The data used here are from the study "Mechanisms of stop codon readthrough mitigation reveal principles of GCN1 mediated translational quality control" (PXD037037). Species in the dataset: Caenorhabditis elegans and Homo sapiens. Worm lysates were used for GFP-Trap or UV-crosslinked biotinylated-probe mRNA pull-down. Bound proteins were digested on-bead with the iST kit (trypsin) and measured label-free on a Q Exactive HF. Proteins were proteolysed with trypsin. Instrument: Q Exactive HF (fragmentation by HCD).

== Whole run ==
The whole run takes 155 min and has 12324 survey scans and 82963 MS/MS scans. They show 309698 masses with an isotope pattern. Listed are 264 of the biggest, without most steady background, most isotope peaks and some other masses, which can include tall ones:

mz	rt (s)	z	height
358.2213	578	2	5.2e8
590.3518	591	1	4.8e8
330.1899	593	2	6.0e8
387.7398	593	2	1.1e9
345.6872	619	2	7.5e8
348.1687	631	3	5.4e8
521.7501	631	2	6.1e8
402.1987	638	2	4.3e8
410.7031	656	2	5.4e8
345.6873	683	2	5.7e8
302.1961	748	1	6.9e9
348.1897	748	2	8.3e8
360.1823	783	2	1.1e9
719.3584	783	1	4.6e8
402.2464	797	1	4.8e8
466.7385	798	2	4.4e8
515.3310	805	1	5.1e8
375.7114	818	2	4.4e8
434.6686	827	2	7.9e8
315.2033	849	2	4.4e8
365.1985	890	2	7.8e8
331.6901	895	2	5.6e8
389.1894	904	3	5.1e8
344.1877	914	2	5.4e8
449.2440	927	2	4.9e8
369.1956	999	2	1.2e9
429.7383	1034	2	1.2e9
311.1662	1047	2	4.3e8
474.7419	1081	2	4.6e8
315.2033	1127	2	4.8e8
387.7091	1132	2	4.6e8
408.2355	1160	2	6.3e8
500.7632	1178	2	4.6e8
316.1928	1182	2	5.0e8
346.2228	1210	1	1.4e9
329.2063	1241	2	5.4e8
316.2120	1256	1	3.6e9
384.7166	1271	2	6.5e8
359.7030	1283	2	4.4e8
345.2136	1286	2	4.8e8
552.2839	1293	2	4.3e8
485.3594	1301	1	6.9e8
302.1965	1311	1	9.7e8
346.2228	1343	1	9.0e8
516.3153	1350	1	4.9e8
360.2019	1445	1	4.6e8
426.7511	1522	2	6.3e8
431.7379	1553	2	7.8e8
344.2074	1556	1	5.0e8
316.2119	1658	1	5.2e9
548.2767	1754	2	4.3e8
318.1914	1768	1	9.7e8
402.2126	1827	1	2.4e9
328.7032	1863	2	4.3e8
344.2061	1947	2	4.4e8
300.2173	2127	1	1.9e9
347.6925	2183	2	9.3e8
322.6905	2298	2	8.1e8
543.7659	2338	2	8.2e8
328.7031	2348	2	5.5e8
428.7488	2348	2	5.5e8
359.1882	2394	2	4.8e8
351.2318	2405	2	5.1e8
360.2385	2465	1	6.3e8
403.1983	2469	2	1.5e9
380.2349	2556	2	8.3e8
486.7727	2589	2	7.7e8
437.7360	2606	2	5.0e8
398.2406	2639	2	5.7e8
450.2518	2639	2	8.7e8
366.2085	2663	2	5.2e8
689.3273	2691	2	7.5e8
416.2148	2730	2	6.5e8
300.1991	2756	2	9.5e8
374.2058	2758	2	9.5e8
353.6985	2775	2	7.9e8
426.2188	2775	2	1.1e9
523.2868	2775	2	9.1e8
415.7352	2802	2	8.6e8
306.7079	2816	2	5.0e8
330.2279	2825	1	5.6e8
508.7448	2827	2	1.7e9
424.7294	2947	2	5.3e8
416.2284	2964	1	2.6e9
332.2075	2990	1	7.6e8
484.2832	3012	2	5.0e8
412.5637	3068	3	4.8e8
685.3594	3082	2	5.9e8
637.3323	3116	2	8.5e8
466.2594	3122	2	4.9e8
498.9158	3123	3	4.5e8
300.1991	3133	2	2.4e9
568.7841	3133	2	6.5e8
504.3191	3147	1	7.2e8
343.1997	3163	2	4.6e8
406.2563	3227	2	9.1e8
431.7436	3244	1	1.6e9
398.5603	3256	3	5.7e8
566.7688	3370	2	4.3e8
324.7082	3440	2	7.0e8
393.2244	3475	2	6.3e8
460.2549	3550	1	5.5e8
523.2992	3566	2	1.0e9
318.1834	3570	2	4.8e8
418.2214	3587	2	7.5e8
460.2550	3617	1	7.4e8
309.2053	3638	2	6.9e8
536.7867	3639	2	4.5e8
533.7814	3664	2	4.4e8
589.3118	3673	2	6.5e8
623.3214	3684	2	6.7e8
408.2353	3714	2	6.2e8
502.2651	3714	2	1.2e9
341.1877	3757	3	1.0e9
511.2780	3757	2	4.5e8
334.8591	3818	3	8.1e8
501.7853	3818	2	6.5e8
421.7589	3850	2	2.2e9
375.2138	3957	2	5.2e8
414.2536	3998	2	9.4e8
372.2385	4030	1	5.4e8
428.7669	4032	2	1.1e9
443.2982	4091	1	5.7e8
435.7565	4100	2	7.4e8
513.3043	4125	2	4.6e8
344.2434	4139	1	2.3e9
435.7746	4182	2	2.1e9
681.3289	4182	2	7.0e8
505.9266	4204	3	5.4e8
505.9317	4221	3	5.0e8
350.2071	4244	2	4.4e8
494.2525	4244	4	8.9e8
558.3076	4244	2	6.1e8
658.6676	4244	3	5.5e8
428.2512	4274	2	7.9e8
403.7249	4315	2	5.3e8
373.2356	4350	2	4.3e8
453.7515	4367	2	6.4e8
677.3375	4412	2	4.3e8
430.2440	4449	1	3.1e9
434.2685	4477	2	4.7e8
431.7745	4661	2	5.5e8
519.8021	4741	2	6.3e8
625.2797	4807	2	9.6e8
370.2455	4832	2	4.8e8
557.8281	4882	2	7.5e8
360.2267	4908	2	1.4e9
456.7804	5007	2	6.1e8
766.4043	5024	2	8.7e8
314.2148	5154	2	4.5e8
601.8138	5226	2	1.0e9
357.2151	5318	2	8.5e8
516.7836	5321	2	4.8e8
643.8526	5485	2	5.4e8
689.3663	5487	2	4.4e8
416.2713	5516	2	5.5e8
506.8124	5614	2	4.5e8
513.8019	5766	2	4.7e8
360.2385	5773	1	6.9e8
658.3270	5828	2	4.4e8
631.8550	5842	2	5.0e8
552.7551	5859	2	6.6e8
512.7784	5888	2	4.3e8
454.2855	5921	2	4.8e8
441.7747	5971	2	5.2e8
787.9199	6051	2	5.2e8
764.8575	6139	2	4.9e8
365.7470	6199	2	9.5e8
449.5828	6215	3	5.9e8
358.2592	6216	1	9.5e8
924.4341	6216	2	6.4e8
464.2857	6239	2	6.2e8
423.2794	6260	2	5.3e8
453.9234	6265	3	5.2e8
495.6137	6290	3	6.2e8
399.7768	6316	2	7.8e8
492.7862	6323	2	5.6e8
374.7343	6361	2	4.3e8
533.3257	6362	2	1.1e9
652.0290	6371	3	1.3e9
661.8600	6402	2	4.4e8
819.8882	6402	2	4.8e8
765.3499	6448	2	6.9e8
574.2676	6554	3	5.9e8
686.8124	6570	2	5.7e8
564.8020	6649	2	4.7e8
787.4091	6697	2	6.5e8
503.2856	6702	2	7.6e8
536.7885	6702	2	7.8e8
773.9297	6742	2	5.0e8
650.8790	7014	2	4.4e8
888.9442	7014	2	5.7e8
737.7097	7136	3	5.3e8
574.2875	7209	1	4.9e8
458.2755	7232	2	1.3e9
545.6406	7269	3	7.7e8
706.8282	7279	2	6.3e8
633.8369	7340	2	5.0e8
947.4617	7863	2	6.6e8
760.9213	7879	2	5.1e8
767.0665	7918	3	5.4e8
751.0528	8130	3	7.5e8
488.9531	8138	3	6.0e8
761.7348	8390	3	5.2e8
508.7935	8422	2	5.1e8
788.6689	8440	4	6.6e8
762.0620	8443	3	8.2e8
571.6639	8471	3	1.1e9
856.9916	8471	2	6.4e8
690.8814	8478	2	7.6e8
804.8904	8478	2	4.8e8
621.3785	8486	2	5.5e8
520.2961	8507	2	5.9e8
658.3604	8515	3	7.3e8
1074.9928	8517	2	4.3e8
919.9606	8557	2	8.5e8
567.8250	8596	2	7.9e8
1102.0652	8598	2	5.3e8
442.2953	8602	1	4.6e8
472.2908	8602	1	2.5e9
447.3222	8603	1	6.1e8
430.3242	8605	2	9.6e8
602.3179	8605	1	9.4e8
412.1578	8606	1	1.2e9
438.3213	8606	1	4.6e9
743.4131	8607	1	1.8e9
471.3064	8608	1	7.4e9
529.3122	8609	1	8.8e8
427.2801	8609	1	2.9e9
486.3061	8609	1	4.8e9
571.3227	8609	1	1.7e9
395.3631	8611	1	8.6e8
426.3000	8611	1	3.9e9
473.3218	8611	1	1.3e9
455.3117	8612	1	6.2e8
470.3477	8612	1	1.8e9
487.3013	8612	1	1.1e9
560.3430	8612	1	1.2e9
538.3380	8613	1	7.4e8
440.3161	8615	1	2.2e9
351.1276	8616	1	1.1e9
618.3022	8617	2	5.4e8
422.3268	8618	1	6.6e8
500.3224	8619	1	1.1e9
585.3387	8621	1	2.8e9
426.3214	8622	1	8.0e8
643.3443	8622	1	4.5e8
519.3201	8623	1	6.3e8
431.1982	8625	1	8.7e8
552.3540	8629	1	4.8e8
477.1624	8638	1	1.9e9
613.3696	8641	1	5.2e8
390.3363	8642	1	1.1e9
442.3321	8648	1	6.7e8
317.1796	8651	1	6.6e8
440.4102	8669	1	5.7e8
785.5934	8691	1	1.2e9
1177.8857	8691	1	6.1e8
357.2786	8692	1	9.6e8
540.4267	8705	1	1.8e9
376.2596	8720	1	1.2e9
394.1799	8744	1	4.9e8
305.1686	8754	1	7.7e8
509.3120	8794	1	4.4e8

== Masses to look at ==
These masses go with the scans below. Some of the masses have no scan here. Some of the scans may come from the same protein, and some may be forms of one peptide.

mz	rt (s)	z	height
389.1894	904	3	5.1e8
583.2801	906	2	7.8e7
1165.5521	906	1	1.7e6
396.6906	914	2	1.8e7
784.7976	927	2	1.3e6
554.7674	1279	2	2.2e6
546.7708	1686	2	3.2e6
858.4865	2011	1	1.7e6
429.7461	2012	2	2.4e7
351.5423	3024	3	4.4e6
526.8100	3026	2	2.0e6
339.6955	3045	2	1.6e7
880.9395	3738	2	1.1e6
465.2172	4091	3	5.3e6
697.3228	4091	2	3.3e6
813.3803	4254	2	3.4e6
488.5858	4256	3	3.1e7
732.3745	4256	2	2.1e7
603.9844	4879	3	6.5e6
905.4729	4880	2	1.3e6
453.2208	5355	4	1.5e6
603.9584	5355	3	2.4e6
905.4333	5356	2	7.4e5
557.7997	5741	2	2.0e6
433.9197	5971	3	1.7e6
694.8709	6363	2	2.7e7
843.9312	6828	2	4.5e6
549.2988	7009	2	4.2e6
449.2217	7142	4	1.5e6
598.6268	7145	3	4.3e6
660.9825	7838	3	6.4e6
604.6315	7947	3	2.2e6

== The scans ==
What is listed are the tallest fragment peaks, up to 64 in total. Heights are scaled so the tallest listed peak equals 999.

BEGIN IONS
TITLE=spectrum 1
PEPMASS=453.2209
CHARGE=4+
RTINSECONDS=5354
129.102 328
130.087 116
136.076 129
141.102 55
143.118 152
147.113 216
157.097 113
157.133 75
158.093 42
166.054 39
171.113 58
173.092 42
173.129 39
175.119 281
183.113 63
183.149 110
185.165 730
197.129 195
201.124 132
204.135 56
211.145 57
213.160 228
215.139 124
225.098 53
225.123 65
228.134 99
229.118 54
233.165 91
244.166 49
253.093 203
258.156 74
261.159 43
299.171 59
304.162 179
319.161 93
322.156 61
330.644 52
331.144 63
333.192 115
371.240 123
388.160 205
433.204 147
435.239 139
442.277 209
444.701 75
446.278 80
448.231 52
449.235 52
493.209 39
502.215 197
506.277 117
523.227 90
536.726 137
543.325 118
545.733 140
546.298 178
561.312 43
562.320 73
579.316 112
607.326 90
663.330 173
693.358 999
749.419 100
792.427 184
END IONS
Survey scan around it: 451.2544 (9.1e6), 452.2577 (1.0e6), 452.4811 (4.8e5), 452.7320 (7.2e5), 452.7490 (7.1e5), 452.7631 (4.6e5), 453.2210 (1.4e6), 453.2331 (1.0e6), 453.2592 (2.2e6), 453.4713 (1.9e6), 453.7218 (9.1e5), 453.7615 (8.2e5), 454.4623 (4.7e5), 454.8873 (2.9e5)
Interpretation: DHGNVHDLDSLTALM(ox)R, 99%
From: Putative phospholipase B-like 2 (F09B12.3, O62146)
Peak assignments: 158.093 y1-NH3, 175.119 y1, 225.098 a2, 253.093 b2, 258.156 y2-CH4SO, 304.162 y5++, 322.156 y2, 330.644 b6++, 371.240 y3-CH4SO, 388.160 b7++, 435.239 y3, 442.277 y4-CH4SO, 444.701 b8++, 493.209 b9-H2O++, 502.215 b9++, 506.277 y4, 523.227 b5, 536.726 b10-H2O++, 543.325 y5-CH4SO, 545.733 b10++, 607.326 y5

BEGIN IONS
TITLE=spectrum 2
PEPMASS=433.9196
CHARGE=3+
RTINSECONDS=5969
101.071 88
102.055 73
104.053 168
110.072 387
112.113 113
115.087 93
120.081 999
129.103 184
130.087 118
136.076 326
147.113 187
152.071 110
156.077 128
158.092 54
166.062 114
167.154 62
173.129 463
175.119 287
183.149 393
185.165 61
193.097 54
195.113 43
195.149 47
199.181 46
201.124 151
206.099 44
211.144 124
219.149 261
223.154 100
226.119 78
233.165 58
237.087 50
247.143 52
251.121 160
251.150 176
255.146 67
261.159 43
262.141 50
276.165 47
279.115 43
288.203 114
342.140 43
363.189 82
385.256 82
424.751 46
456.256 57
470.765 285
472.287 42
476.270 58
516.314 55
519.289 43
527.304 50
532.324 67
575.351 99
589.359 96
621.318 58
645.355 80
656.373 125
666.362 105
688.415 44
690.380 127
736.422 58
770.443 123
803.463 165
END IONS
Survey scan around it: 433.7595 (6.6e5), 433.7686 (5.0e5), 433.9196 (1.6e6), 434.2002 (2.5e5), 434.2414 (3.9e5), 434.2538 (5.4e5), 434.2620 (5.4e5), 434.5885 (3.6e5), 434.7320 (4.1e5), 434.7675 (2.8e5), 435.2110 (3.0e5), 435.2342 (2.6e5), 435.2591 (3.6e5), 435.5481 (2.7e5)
Interpretation: FVIHIDK(cm)ITR, 75%
From: Large ribosomal subunit protein uL24 (rpl-26, Q19869), if the peptide is right
Peak assignments: 110.072 H immonium, 120.081 F immonium, 158.092 y1-NH3, 175.119 y1, 219.149 a2, 247.143 b2, 276.165 y2, 456.256 b7++, 470.765 y7++, 527.304 y8++, 575.351 y4, 690.380 y5, 803.463 y6

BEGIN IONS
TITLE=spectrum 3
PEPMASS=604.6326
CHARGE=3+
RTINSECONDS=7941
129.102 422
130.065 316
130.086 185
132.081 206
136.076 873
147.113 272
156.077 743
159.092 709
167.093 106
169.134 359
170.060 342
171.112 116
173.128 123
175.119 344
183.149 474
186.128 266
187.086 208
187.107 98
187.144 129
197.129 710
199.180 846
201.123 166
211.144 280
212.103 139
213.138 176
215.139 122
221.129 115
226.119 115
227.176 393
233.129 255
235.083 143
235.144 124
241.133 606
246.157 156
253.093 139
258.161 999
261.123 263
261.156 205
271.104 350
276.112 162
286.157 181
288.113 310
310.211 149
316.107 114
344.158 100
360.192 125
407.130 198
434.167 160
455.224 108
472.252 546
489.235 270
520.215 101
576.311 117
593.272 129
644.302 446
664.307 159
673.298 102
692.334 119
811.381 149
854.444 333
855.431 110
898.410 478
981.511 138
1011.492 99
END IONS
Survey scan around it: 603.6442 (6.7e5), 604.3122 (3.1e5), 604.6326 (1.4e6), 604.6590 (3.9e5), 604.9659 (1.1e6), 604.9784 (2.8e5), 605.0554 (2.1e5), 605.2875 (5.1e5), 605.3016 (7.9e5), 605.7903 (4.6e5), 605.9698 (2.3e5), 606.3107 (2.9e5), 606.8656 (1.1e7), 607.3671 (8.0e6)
Interpretation: WVFTTEGHPLPIYDH, 90%
From: alpha-1,2-Mannosidase (mans-3, Q22120)
Peak assignments: 136.076 Y immonium, 156.077 y1, 159.092 W immonium, 253.093 y2-H2O, 258.161 a2, 271.104 y2, 286.157 b2, 434.167 y3, 489.235 internal PIYD, 644.302 y5, 854.444 y7

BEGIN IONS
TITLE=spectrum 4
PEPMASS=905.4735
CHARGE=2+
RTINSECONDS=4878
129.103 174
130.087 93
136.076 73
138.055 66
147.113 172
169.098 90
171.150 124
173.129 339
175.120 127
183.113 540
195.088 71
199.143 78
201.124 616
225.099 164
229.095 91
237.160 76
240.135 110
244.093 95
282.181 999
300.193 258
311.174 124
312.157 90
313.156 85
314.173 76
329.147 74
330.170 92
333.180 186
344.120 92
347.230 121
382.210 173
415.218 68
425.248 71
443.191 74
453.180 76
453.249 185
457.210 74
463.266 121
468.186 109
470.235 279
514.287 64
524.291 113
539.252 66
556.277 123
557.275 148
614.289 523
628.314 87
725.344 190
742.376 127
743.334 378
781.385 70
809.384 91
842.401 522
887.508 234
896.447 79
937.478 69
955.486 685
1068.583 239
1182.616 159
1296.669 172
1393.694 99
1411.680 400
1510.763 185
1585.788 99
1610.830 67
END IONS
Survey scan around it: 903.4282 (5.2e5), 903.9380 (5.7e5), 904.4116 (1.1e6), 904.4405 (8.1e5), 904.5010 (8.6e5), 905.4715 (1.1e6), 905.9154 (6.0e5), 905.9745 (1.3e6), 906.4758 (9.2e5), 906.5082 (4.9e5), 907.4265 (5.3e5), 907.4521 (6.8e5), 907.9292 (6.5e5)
Interpretation: VTVVDNNIIVEGSHGEK, 99%
From: SHSP domain-containing protein (CELE_Y55F3BR.6, A0A1I6CMC9)
Peak assignments: 129.103 y1-H2O, 130.087 y1-NH3, 147.113 y1, 171.150 internal VV-CO, 173.129 a2, 183.113 b2-H2O, 195.088 internal HG, 199.143 internal VV, 201.124 b2, 225.099 internal SH, 229.095 internal NN, 282.181 b3-H2O, 300.193 b3, 314.173 internal VVD, 329.147 internal VDN, 333.180 y3, 344.120 internal DNN, 415.218 internal TVVD, 443.191 internal VDNN, 470.235 y4, 514.287 b5, 539.252 y5-H2O, 557.275 y5, 614.289 y6, 725.344 b7-NH3, 742.376 b7, 743.334 y7, 842.401 y8, 937.478 y9-H2O, 955.486 y9, 1068.583 y10, 1182.616 y11, 1296.669 y12, 1393.694 y13-H2O, 1411.680 y13, 1510.763 y14

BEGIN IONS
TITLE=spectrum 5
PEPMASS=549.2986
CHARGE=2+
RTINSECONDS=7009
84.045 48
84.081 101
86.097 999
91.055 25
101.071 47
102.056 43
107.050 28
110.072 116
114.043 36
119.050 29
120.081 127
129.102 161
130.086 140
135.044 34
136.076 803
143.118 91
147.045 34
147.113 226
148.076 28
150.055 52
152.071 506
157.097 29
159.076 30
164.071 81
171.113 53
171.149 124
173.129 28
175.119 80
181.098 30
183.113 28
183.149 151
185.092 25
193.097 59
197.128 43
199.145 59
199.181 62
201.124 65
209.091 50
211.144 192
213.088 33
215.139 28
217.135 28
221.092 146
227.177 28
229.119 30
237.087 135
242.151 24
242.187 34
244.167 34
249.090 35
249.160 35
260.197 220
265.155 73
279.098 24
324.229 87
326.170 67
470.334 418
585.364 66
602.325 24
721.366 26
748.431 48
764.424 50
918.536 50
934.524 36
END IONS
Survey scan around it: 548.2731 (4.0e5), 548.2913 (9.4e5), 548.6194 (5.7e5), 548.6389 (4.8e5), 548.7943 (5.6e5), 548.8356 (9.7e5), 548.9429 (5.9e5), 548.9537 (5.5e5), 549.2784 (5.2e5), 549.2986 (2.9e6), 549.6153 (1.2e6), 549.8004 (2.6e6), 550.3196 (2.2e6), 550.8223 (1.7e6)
Interpretation: unidentified

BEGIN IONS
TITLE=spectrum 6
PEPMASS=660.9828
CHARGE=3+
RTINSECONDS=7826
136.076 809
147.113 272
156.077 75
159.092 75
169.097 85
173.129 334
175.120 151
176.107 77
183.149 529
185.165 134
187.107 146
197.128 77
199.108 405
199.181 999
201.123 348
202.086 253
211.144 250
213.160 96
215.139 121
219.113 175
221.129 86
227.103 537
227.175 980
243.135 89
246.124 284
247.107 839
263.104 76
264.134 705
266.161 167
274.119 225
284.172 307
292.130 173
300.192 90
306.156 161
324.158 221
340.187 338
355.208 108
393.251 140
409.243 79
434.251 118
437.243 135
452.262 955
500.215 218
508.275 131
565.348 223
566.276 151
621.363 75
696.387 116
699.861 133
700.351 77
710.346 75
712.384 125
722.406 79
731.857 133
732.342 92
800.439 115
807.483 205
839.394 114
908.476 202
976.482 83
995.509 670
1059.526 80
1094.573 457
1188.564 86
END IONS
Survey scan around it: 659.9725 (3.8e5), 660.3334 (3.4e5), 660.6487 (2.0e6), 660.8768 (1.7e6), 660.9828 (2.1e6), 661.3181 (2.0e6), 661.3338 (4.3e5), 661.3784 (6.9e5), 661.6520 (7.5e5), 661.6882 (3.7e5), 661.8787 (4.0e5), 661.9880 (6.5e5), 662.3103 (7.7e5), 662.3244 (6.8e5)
Interpretation: unidentified
Several fragments fit a peptide of similar m/z: LLVSGETIDFVK [z=2] - 147.113 y1, 227.175 b2, 393.251 y3, 508.275 y4, 621.363 y5, 722.406 y6, 908.476 y8, 995.509 y9, 1094.573 y10

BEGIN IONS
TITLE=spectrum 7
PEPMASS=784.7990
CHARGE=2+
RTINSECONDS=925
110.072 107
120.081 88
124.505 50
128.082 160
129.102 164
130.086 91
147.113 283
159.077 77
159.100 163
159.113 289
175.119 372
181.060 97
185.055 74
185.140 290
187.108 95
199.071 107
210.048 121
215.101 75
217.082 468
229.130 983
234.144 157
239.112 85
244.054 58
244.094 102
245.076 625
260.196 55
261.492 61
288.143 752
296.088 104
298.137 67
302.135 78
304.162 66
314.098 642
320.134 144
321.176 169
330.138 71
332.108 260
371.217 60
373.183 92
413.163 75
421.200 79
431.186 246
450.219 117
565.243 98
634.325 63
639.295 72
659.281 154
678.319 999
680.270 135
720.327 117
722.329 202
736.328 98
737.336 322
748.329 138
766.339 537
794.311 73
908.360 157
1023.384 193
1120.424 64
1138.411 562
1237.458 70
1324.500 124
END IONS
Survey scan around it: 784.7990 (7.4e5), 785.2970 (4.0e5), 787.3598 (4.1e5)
Interpretation: DESVDDNNDDESSK, 99%
From: Bromo domain-containing protein (bet-2, Q20947)
Peak assignments: 129.102 y1-H2O, 130.086 y1-NH3, 147.113 y1, 217.082 a2, 234.144 y2, 245.076 b2, 302.135 internal SVD, 314.098 b3-H2O, 321.176 y3, 332.108 b3, 413.163 b4-H2O, 450.219 y4, 565.243 y5, 680.270 y6, 794.311 y7, 908.360 y8, 1023.384 y9, 1138.411 y10, 1324.500 y12

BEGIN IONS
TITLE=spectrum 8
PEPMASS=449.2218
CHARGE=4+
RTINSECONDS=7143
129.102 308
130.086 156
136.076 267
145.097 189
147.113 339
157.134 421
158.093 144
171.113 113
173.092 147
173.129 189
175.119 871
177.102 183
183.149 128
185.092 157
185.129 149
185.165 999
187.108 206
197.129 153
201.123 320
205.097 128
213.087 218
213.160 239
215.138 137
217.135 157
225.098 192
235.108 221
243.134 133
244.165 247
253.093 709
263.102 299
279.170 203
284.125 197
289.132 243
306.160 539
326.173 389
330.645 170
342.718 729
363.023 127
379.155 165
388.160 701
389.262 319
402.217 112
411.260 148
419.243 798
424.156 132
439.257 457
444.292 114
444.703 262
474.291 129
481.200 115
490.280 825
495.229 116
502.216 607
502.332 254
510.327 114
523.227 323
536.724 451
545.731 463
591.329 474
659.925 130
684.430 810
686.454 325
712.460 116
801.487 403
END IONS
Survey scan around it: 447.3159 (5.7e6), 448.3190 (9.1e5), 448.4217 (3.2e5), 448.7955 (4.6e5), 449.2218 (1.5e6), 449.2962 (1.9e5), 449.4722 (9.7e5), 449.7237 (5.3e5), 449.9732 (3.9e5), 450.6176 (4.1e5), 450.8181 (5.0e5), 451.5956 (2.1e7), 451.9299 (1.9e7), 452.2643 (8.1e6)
Relative to scan 1, the neutral mass is about 16.00 Da lighter. The peaks in common include that scan's b2, b5, b6++, b7++, b8++, b9++, b10++ and y1. Shifted by that mass: scan 1's y2 to 306.160, y3 to 419.243, y4 to 490.280, y5 to 591.329.
Interpretation: DHGNVHDLDSLTALMR, 99%
From: Putative phospholipase B-like 2 (F09B12.3, O62146)
Peak assignments: 145.097 internal TA-CO, 157.134 internal AL-CO, 158.093 y1-NH3, 173.092 internal TA, 173.129 internal SL-CO, 175.119 y1, 185.129 internal AL, 197.129 internal LT-H2O, 201.123 internal SL, 215.138 internal LT, 225.098 a2, 253.093 b2, 289.132 y2-NH3, 306.160 y2, 330.645 b6++, 379.155 b7-H2O++, 388.160 b7++, 402.217 y3-NH3, 419.243 y3, 424.156 b4, 444.703 b8++, 490.280 y4, 495.229 a5, 502.216 b9++, 523.227 b5, 536.724 b10-H2O++, 545.731 b10++, 591.329 y5

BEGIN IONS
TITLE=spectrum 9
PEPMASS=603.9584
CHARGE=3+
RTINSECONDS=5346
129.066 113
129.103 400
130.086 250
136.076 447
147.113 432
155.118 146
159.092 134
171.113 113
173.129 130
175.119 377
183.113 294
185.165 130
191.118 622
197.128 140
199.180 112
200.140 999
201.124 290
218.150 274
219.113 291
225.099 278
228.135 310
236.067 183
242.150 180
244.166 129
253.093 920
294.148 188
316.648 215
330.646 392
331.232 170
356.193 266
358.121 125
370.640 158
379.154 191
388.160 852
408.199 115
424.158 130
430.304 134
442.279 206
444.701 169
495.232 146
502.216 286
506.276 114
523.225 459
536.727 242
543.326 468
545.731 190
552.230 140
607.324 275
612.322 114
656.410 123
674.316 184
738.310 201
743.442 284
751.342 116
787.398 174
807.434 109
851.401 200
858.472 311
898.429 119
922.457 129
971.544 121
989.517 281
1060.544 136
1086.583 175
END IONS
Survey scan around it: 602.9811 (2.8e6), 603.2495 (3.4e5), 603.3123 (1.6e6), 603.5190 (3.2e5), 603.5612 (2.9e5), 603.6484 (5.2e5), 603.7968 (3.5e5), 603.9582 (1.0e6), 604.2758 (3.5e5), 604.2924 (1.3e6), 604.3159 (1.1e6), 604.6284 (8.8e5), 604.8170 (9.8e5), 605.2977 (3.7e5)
The same neutral mass as scan 1, in a different charge state and at about the same time. The peaks in common include scan 1's b6++, b7++, b8++, b9++, b10++, y1, y4 and y5.
Interpretation: DHGNVHDLDSLTALM(ox)R, 99%
From: Putative phospholipase B-like 2 (F09B12.3, O62146)
Peak assignments: 175.119 y1, 225.099 a2, 253.093 b2, 330.646 b6++, 379.154 b7-H2O++, 388.160 b7++, 408.199 internal HGNV, 424.158 b4, 442.279 y4-CH4SO, 444.701 b8++, 495.232 a5, 502.216 b9++, 506.276 y4, 523.225 b5, 536.727 b10-H2O++, 543.326 y5-CH4SO, 545.731 b10++, 607.324 y5, 656.410 y6-CH4SO, 743.442 y7-CH4SO, 807.434 y7, 858.472 y8-CH4SO, 1086.583 y10-CH4SO

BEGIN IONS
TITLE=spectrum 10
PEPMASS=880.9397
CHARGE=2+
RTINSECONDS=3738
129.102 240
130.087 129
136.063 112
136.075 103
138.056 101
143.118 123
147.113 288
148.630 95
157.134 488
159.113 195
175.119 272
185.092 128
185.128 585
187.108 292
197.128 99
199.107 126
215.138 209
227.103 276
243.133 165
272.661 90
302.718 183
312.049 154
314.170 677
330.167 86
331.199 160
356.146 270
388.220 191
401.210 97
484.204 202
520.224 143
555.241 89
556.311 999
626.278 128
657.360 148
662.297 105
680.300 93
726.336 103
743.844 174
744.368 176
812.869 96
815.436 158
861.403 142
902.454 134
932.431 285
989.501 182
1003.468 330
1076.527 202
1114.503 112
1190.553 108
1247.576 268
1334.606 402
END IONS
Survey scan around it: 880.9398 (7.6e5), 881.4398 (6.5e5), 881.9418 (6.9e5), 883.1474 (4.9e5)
Interpretation: ALELSGNSSSASTPAGPSK, 99%
From: Bromo domain-containing protein (bet-2, Q20947)
Peak assignments: 129.102 y1-H2O, 130.087 y1-NH3, 147.113 y1, 157.134 a2, 185.092 internal PS, 185.128 b2, 199.107 internal TP, 215.138 internal LE-CO, 243.133 internal LE, 314.170 b3, 330.167 internal ELS, 331.199 y3, 388.220 y4, 556.311 y6, 657.360 y7, 815.436 y9, 902.454 y10, 989.501 y11, 1076.527 y12, 1190.553 y13, 1247.576 y14, 1334.606 y15

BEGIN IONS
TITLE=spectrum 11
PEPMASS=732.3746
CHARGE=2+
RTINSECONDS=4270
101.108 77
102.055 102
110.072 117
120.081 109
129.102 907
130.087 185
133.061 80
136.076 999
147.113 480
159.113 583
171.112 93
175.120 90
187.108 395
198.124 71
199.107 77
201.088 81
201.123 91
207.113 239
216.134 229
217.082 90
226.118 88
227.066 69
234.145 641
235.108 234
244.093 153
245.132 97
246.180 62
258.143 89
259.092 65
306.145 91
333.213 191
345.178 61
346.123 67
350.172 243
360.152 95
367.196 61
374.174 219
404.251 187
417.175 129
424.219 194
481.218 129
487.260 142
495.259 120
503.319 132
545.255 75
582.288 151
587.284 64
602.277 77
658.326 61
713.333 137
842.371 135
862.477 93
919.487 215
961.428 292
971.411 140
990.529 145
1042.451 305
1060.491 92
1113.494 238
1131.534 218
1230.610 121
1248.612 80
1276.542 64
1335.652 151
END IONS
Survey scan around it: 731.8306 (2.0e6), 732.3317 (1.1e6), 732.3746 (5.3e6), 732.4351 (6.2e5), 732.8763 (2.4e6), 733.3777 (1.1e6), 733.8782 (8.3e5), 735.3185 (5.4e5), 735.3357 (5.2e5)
Interpretation: KSEEAGPFDVAVSK, 99%
From: KASH (Klarsicht/ANC-1/Syne Homology) Domain Protein (kdp-1, Q95PZ1)
Peak assignments: 101.108 a1, 102.055 E immonium, 120.081 F immonium, 129.102 y1-H2O, 130.087 y1-NH3, 147.113 y1, 198.124 b2-H2O, 199.107 b2-NH3, 216.134 b2, 226.118 internal AGP, 234.145 y2, 258.143 internal AVS, 333.213 y3, 345.178 b3, 346.123 internal SEE, 350.172 b7++, 404.251 y4, 417.175 internal GPFD, 481.218 b9++, 503.319 y5, 545.255 b5, 602.277 b6, 862.477 y8, 919.487 y9, 961.428 b9, 990.529 y10, 1060.491 b10, 1131.534 b11, 1230.610 b12, 1248.612 y12, 1335.652 y13
Likely interfering peptide: SVYAAEEMSAGGYK [z=2] - 187.108 b2, 367.196 y3, 424.219 y4, 495.259 y5, 582.288 y6, 713.333 y7, 842.371 y8, 971.411 y9, 1042.451 y10, 1113.494 y11

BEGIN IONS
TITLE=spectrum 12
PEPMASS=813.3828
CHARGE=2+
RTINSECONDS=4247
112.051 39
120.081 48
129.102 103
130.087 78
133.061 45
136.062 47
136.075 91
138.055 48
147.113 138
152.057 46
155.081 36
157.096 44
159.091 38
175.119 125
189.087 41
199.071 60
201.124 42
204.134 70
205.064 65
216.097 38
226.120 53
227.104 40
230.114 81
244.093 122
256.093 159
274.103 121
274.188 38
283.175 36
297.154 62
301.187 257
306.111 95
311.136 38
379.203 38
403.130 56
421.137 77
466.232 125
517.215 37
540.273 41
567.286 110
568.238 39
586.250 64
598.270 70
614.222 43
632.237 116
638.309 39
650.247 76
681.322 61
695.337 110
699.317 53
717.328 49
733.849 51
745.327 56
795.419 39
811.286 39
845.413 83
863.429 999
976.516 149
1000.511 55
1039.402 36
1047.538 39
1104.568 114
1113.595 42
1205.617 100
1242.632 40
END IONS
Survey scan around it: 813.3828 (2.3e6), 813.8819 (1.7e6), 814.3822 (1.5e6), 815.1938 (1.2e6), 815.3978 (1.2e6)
Interpretation: DTGM(ox)TGAIPAGATSMTK, 99%
From: CUB-like domain-containing protein (dct-17, O02360)
Peak assignments: 129.102 y1-H2O, 130.087 y1-NH3, 147.113 y1, 189.087 a2, 199.071 b2-H2O, 205.064 internal GM(ox), 226.120 internal PAG, 230.114 internal TGA, 256.093 b3-H2O, 274.103 b3, 297.154 internal PAGA, 306.111 internal TGM(ox), 379.203 y3, 403.130 b4-H2O, 421.137 b4, 466.232 y4, 567.286 y5, 586.250 b7-CH4SO, 632.237 b7-H2O, 638.309 y6, 650.247 b7, 695.337 y7, 745.327 b8-H2O, 845.413 y9-H2O, 863.429 y9, 976.516 y10, 1047.538 y11, 1104.568 y12, 1205.617 y13

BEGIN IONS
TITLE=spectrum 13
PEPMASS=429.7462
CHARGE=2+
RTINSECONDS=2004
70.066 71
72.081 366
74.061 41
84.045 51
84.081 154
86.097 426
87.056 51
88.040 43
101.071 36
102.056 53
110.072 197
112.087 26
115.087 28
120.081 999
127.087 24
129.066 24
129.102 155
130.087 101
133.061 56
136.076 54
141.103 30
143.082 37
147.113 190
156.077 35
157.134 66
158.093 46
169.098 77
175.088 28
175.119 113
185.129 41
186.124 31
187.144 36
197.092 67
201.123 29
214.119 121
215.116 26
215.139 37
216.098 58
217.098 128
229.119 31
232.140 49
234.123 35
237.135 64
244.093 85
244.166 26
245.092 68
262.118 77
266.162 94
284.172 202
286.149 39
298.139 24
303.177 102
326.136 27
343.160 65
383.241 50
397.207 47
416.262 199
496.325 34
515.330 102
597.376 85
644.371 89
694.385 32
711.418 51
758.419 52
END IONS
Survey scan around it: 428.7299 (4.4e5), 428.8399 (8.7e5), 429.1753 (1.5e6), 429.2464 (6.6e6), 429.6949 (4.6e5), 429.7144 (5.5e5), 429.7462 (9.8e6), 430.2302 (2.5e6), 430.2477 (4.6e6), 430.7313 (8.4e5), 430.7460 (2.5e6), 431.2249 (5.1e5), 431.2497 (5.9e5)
Interpretation: FNTLVHK, 99%
From: Putative phospholipase B-like 2 (F09B12.3, O62146)
Peak assignments: 72.081 V immonium, 74.061 T immonium, 84.081 K-NH3 immonium, 86.097 L/I immonium, 87.056 N immonium, 110.072 H immonium, 120.081 F immonium, 129.102 y1-H2O, 130.087 y1-NH3, 147.113 y1, 187.144 internal TL-CO, 215.139 internal TL, 216.098 internal NT, 234.123 a2, 237.135 internal VH, 245.092 b2-NH3, 262.118 b2, 266.162 y2-H2O, 284.172 y2, 383.241 y3, 496.325 y4, 597.376 y5, 694.385 y6-NH3, 711.418 y6

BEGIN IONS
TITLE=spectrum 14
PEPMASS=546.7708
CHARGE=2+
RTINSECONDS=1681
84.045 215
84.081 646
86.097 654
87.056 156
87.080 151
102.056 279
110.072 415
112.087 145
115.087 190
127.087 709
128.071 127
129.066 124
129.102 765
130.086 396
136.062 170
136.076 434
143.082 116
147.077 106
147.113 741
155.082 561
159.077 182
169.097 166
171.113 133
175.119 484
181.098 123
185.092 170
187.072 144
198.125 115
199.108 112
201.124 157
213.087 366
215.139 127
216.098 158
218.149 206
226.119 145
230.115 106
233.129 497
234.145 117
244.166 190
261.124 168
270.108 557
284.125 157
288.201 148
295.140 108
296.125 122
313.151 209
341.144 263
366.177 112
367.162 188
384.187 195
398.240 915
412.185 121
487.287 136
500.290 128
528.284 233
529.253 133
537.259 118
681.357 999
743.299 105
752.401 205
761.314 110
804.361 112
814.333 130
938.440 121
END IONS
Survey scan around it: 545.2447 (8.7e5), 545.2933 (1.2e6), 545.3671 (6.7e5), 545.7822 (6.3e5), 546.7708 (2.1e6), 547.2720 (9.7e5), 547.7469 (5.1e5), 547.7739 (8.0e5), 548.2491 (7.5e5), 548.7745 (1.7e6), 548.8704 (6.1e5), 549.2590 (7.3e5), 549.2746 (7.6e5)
Interpretation: GPDAAPGEPGPK, 99%
From: Nematode cuticle collagen N-terminal domain-containing protein (dpy-4, O62432)
Peak assignments: 84.045 E-H2O immonium, 84.081 K-NH3 immonium, 102.056 E immonium, 127.087 a2, 129.102 y1-H2O, 130.086 y1-NH3, 147.113 y1, 155.082 b2, 226.119 internal APG, 244.166 y2, 270.108 b3, 284.125 internal PDA, 313.151 a4, 341.144 b4, 384.187 a5, 398.240 y4, 412.185 b5, 681.357 y7, 752.401 y8

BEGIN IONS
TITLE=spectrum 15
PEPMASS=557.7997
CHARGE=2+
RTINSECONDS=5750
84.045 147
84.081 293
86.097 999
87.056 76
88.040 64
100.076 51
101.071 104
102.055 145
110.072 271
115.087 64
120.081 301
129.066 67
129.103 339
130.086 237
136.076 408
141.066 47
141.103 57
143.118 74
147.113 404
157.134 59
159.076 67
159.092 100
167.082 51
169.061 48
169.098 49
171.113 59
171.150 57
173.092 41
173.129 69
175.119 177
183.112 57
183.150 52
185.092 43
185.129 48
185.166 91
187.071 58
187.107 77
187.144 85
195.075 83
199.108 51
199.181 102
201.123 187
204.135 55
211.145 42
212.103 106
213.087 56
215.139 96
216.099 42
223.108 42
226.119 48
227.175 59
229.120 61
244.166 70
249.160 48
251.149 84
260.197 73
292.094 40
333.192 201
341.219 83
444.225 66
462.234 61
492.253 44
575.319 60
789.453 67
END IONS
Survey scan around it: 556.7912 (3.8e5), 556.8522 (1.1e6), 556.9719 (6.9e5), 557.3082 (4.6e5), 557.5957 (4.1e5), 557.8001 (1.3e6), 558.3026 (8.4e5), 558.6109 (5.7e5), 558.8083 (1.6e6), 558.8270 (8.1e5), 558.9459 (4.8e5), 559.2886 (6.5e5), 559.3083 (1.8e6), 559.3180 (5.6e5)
Interpretation: NPNTLIEWK, 99%
From: Bromo domain-containing protein (bet-2, Q20947)
Peak assignments: 84.045 E-H2O immonium, 84.081 K-NH3 immonium, 86.097 L/I immonium, 87.056 a1, 102.055 E immonium, 129.103 y1-H2O, 130.086 y1-NH3, 147.113 y1, 159.092 W immonium, 195.075 b2-NH3, 212.103 b2, 333.192 y2, 444.225 y3-H2O, 462.234 y3, 575.319 y4, 789.453 y6

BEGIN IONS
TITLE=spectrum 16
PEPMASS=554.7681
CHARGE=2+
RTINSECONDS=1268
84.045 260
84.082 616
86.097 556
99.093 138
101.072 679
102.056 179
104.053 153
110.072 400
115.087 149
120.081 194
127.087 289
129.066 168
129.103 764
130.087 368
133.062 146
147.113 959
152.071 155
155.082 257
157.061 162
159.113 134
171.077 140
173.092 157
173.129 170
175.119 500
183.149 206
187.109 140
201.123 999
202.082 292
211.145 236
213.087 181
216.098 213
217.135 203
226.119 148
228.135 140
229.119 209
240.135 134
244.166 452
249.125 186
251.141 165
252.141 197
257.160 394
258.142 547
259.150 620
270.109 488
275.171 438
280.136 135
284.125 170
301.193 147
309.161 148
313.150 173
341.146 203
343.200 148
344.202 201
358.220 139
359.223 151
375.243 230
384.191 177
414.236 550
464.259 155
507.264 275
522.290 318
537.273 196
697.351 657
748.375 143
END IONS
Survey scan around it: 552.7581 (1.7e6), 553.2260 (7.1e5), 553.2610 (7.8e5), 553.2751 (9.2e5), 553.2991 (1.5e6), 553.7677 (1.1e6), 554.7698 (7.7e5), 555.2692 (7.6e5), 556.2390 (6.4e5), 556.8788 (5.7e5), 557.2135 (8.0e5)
Against scan 14, this peptide measures about 15.99 Da heavier. Recurring here: that scan's b2, b3, b4, y1 and y2. Shifted by that mass: scan 14's y4 to 414.236, y7 to 697.351.
Interpretation: GPDAAPGEP(ox)GPK, 75%
From: Nematode cuticle collagen N-terminal domain-containing protein (dpy-4, O62432), if the peptide is right
Peak assignments: 84.045 E-H2O immonium, 84.082 K-NH3 immonium, 102.056 E immonium, 127.087 a2, 129.103 y1-H2O, 130.087 y1-NH3, 147.113 y1, 155.082 b2, 226.119 internal APG, 240.135 internal AAP, 244.166 y2, 270.109 b3, 284.125 internal PDA, 313.150 a4, 341.146 b4, 414.236 y4, 697.351 y7

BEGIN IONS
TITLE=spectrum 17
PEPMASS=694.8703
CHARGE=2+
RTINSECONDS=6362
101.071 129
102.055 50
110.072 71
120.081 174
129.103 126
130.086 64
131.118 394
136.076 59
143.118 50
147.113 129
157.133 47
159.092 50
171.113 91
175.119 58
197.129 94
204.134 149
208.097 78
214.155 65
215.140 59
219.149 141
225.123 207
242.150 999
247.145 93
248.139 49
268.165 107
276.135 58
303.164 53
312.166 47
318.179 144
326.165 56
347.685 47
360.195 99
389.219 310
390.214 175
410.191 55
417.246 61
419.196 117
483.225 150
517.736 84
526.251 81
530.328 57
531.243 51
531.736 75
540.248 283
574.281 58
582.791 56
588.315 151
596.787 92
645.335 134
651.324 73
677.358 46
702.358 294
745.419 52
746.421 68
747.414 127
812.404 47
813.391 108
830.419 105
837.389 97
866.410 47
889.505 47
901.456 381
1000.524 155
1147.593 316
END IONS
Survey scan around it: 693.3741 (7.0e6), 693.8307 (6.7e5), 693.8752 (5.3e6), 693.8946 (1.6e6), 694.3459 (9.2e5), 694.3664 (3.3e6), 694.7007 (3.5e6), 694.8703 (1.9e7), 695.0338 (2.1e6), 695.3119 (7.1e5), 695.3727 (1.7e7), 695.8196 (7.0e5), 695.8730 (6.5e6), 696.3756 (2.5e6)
Interpretation: LQFVAQGGPTWGK, 99%
From: Putative phospholipase B-like 2 (F09B12.3, O62146)
Peak assignments: 101.071 Q immonium, 120.081 F immonium, 129.103 y1-H2O, 130.086 y1-NH3, 143.118 internal VA-CO, 147.113 y1, 159.092 W immonium, 171.113 internal VA, 204.134 y2, 214.155 a2, 219.149 internal FV-CO, 225.123 b2-NH3, 242.150 b2, 247.145 internal FV, 248.139 internal QF-CO, 276.135 internal QF, 389.219 b3, 390.214 y3, 588.315 y5, 645.335 y6, 702.358 y7, 812.404 y8-H2O, 813.391 y8-NH3, 830.419 y8, 901.456 y9, 1000.524 y10, 1147.593 y11

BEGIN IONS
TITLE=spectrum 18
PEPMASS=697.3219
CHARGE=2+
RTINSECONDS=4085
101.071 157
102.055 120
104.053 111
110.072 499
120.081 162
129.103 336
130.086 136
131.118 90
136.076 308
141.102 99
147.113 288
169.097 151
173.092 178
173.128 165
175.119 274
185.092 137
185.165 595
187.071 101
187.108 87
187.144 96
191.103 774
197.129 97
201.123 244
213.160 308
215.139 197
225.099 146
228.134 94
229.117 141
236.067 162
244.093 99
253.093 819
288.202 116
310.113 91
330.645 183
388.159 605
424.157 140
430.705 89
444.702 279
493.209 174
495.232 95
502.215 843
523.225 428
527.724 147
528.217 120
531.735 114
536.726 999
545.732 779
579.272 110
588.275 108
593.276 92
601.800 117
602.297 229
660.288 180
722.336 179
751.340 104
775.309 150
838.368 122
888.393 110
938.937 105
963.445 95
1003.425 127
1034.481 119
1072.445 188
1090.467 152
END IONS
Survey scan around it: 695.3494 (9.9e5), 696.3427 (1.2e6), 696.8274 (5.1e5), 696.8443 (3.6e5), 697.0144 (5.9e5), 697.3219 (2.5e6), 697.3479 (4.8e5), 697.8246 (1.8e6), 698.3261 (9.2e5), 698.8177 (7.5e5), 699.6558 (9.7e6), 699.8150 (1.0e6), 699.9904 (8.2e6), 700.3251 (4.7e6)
Compared with scan 8, the neutral mass is about 400.23 Da lighter. Recurring here: that scan's b2, b4, b5, b6++, b7++, b8++, b9++ and b10++. Shifted by that mass: that scan's y5 to 191.103 (y2 here).
Interpretation: DHGNVHDLDSLTA, 99%
From: Putative phospholipase B-like 2 (F09B12.3, O62146)
Peak assignments: 110.072 H immonium, 173.092 y2-H2O, 173.128 internal SL-CO, 187.144 internal LT-CO, 191.103 y2, 197.129 internal LT-H2O, 201.123 internal SL, 215.139 internal LT, 225.099 a2, 229.117 internal DL, 253.093 b2, 310.113 b3, 330.645 b6++, 388.159 b7++, 424.157 b4, 444.702 b8++, 493.209 b9-H2O++, 495.232 a5, 502.215 b9++, 523.225 b5, 536.726 b10-H2O++, 545.732 b10++, 660.288 b6, 775.309 b7, 888.393 b8, 1003.425 b9, 1072.445 b10-H2O

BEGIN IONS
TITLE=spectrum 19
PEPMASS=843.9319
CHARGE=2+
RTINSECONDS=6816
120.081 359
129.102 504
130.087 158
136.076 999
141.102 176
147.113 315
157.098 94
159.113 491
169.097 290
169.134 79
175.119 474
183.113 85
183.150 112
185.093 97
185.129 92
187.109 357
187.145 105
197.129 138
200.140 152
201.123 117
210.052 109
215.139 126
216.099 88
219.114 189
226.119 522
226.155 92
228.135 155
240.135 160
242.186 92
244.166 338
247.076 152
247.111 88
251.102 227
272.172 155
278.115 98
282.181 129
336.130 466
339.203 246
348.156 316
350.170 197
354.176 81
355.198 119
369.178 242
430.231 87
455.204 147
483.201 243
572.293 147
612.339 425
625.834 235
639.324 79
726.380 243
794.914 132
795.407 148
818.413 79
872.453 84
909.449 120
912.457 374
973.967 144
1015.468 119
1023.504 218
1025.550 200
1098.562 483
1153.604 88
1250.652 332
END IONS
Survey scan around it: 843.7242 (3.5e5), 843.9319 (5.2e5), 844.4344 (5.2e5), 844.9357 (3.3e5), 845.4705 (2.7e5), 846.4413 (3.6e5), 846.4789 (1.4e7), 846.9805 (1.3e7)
Interpretation: SVYSPQIWNPAAEPK, 99%
From: CUB-like domain-containing protein (dct-17, O02360)
Peak assignments: 129.102 y1-H2O, 130.087 y1-NH3, 136.076 Y immonium, 147.113 y1, 159.113 a2, 169.097 b2-H2O, 187.109 b2, 226.155 y2-H2O, 240.135 internal PAA, 244.166 y2, 339.203 internal PQI, 348.156 internal YSP, 350.170 b3, 354.176 internal NPAA, 355.198 y3-H2O, 369.178 internal PAAE, 612.339 y6, 625.834 y11++, 639.324 internal PQIWN, 726.380 y7, 912.457 y8, 1025.550 y9, 1153.604 y10, 1250.652 y11

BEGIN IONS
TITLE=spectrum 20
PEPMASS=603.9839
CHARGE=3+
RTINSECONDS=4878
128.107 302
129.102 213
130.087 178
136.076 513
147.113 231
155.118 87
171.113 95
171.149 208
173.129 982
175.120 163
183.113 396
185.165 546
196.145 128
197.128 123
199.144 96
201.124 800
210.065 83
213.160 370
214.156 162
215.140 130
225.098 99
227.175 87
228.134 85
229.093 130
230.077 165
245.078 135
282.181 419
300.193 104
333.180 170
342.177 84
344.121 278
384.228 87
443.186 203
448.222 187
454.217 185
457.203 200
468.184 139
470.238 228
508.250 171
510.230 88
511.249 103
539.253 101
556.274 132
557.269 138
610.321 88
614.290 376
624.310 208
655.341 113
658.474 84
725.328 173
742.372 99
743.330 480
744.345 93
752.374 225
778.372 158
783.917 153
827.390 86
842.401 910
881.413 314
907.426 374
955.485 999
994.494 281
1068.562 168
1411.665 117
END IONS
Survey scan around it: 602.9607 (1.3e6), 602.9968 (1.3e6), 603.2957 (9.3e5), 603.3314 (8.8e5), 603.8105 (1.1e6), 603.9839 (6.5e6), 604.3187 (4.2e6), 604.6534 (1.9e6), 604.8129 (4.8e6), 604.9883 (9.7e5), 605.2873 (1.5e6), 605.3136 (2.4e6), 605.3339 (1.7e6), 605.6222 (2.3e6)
The same neutral mass as scan 4, at another charge and at about the same time. Shared peaks include that scan's y4, y5, y6, y7, y8, y9, y10 and y13.
Interpretation: VTVVDNNIIVEGSHGEK, 99%
From: SHSP domain-containing protein (CELE_Y55F3BR.6, A0A1I6CMC9)
Peak assignments: 129.102 y1-H2O, 130.087 y1-NH3, 147.113 y1, 171.149 internal VV-CO, 173.129 a2, 183.113 b2-H2O, 185.165 internal IV-CO, 199.144 internal VV, 201.124 b2, 213.160 internal IV, 225.098 internal SH, 227.175 internal II, 228.134 internal NI, 229.093 internal NN, 230.077 internal DN, 282.181 b3-H2O, 300.193 b3, 333.180 y3, 342.177 internal NNI, 344.121 internal DNN, 443.186 internal VDNN, 457.203 internal DNNI, 470.238 y4, 539.253 y5-H2O, 557.269 y5, 610.321 b6-H2O, 614.290 y6, 725.328 y7-H2O, 742.372 b7, 743.330 y7, 842.401 y8, 955.485 y9, 1068.562 y10, 1411.665 y13

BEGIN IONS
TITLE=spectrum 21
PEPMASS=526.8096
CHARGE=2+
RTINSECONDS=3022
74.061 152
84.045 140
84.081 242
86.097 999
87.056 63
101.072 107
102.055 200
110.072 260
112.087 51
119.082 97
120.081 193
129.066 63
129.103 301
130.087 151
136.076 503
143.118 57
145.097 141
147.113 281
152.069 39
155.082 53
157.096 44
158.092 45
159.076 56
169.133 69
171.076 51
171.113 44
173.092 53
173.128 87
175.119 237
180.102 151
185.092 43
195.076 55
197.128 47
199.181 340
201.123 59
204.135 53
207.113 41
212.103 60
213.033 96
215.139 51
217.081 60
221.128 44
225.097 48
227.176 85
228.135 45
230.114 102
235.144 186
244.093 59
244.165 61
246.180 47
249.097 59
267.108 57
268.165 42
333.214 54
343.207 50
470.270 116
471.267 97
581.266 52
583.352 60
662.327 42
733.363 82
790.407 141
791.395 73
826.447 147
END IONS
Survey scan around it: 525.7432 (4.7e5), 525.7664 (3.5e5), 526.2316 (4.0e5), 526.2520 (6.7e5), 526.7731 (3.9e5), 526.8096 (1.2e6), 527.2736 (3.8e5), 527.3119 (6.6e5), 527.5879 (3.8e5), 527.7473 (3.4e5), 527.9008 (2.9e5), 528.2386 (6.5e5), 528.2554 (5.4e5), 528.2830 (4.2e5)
Interpretation: LLNEIHSVK, 99%
From: Bromo domain-containing protein (bet-2, Q20947)
Peak assignments: 84.045 E-H2O immonium, 84.081 K-NH3 immonium, 86.097 L/I immonium, 87.056 N immonium, 102.055 E immonium, 110.072 H immonium, 129.103 y1-H2O, 130.087 y1-NH3, 147.113 y1, 199.181 a2, 227.176 b2, 246.180 y2, 333.214 y3, 470.270 b4, 583.352 b5, 790.407 b7-NH3, 826.447 y7

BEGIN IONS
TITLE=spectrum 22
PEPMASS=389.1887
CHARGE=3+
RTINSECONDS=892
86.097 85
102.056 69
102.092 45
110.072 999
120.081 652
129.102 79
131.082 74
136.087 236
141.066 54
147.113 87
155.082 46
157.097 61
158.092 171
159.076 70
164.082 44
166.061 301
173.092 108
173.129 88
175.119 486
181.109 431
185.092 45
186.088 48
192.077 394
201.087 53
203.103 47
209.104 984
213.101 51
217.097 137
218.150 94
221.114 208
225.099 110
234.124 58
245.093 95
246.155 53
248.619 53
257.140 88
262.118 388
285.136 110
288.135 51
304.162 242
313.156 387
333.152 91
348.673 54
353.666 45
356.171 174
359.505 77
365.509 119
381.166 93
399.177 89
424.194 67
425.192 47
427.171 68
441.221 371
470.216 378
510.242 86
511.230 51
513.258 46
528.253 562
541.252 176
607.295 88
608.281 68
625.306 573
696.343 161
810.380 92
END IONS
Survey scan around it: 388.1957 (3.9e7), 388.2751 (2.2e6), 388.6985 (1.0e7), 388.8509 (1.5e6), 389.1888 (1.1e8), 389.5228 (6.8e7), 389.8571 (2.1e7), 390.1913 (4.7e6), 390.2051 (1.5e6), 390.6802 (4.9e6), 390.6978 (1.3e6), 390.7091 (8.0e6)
Interpretation: AHFNAPSHER, 99%
From: Large ribosomal subunit protein uL24 (rpl-26, Q19869)
Peak assignments: 102.056 E immonium, 110.072 H immonium, 120.081 F immonium, 157.097 internal PS-CO, 158.092 y1-NH3, 175.119 y1, 181.109 a2, 185.092 internal PS, 186.088 internal NA, 209.104 b2, 221.114 y3++, 225.099 internal SH, 234.124 internal FN-CO, 257.140 internal HF-CO, 262.118 internal FN, 285.136 internal HF, 304.162 y2, 313.156 y5++, 348.673 y6++, 356.171 b3, 365.509 y9+++, 399.177 internal HFN, 424.194 y3-NH3, 441.221 y3, 470.216 b4, 510.242 y4-H2O, 511.230 y4-NH3, 513.258 a5, 528.253 y4, 541.252 b5, 607.295 y5-H2O, 608.281 y5-NH3, 625.306 y5, 696.343 y6, 810.380 y7

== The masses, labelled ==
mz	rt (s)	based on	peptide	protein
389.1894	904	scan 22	AHFNAPSHER	rpl-26
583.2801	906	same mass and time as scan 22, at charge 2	AHFNAPSHER	rpl-26
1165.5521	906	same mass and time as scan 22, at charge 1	AHFNAPSHER	rpl-26
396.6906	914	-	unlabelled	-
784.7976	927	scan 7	DESVDDNNDDESSK	bet-2
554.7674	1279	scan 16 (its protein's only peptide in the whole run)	GPDAAPGEP(ox)GPK (uncertain)	dpy-4, if the peptide is right (rests on one peptide)
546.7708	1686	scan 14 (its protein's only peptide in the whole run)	GPDAAPGEPGPK	dpy-4 (rests on one peptide)
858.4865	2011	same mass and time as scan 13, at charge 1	FNTLVHK	F09B12.3
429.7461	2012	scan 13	FNTLVHK	F09B12.3
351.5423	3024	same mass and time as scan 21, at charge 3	LLNEIHSVK	bet-2
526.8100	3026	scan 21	LLNEIHSVK	bet-2
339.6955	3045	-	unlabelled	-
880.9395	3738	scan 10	ALELSGNSSSASTPAGPSK	bet-2
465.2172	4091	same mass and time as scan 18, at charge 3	DHGNVHDLDSLTA	F09B12.3
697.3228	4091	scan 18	DHGNVHDLDSLTA	F09B12.3
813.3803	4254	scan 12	DTGM(ox)TGAIPAGATSMTK	dct-17
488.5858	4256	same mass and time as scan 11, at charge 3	KSEEAGPFDVAVSK	kdp-1
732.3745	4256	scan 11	KSEEAGPFDVAVSK	kdp-1
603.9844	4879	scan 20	VTVVDNNIIVEGSHGEK	SHSP domain-containing protein (A0A1I6CMC9)
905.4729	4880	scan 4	VTVVDNNIIVEGSHGEK	SHSP domain-containing protein (A0A1I6CMC9)
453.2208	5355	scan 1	DHGNVHDLDSLTALM(ox)R	F09B12.3
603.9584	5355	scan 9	DHGNVHDLDSLTALM(ox)R	F09B12.3
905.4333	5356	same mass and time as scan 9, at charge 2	DHGNVHDLDSLTALM(ox)R	F09B12.3
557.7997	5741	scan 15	NPNTLIEWK	bet-2
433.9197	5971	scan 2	FVIHIDK(cm)ITR (uncertain)	rpl-26, if the peptide is right
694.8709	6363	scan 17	LQFVAQGGPTWGK	F09B12.3
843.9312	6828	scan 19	SVYSPQIWNPAAEPK	dct-17
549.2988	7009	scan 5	unlabelled	-
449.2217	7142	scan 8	DHGNVHDLDSLTALMR	F09B12.3
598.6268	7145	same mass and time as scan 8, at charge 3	DHGNVHDLDSLTALMR	F09B12.3
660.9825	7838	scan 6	unlabelled	-
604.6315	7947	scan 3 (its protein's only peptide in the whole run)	WVFTTEGHPLPIYDH	mans-3 (rests on one peptide)

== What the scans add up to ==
- Scans 1, 8, 9, 13, 17 and 18: 4 peptides of Putative phospholipase B-like 2 (F09B12.3, O62146). These scans cover residues 453-468, 531-543 and 569-575 of its 582 residues.
- Scans 7, 10, 15 and 21: 4 peptides of Bromo domain-containing protein (bet-2, Q20947). These scans cover residues 443-456, 535-543, 563-571 and 1021-1039 of its 1209 residues.
- Scans 12 and 19: 2 peptides of CUB-like domain-containing protein (dct-17, O02360). These scans cover residues 35-51 and 368-382 of its 739 residues.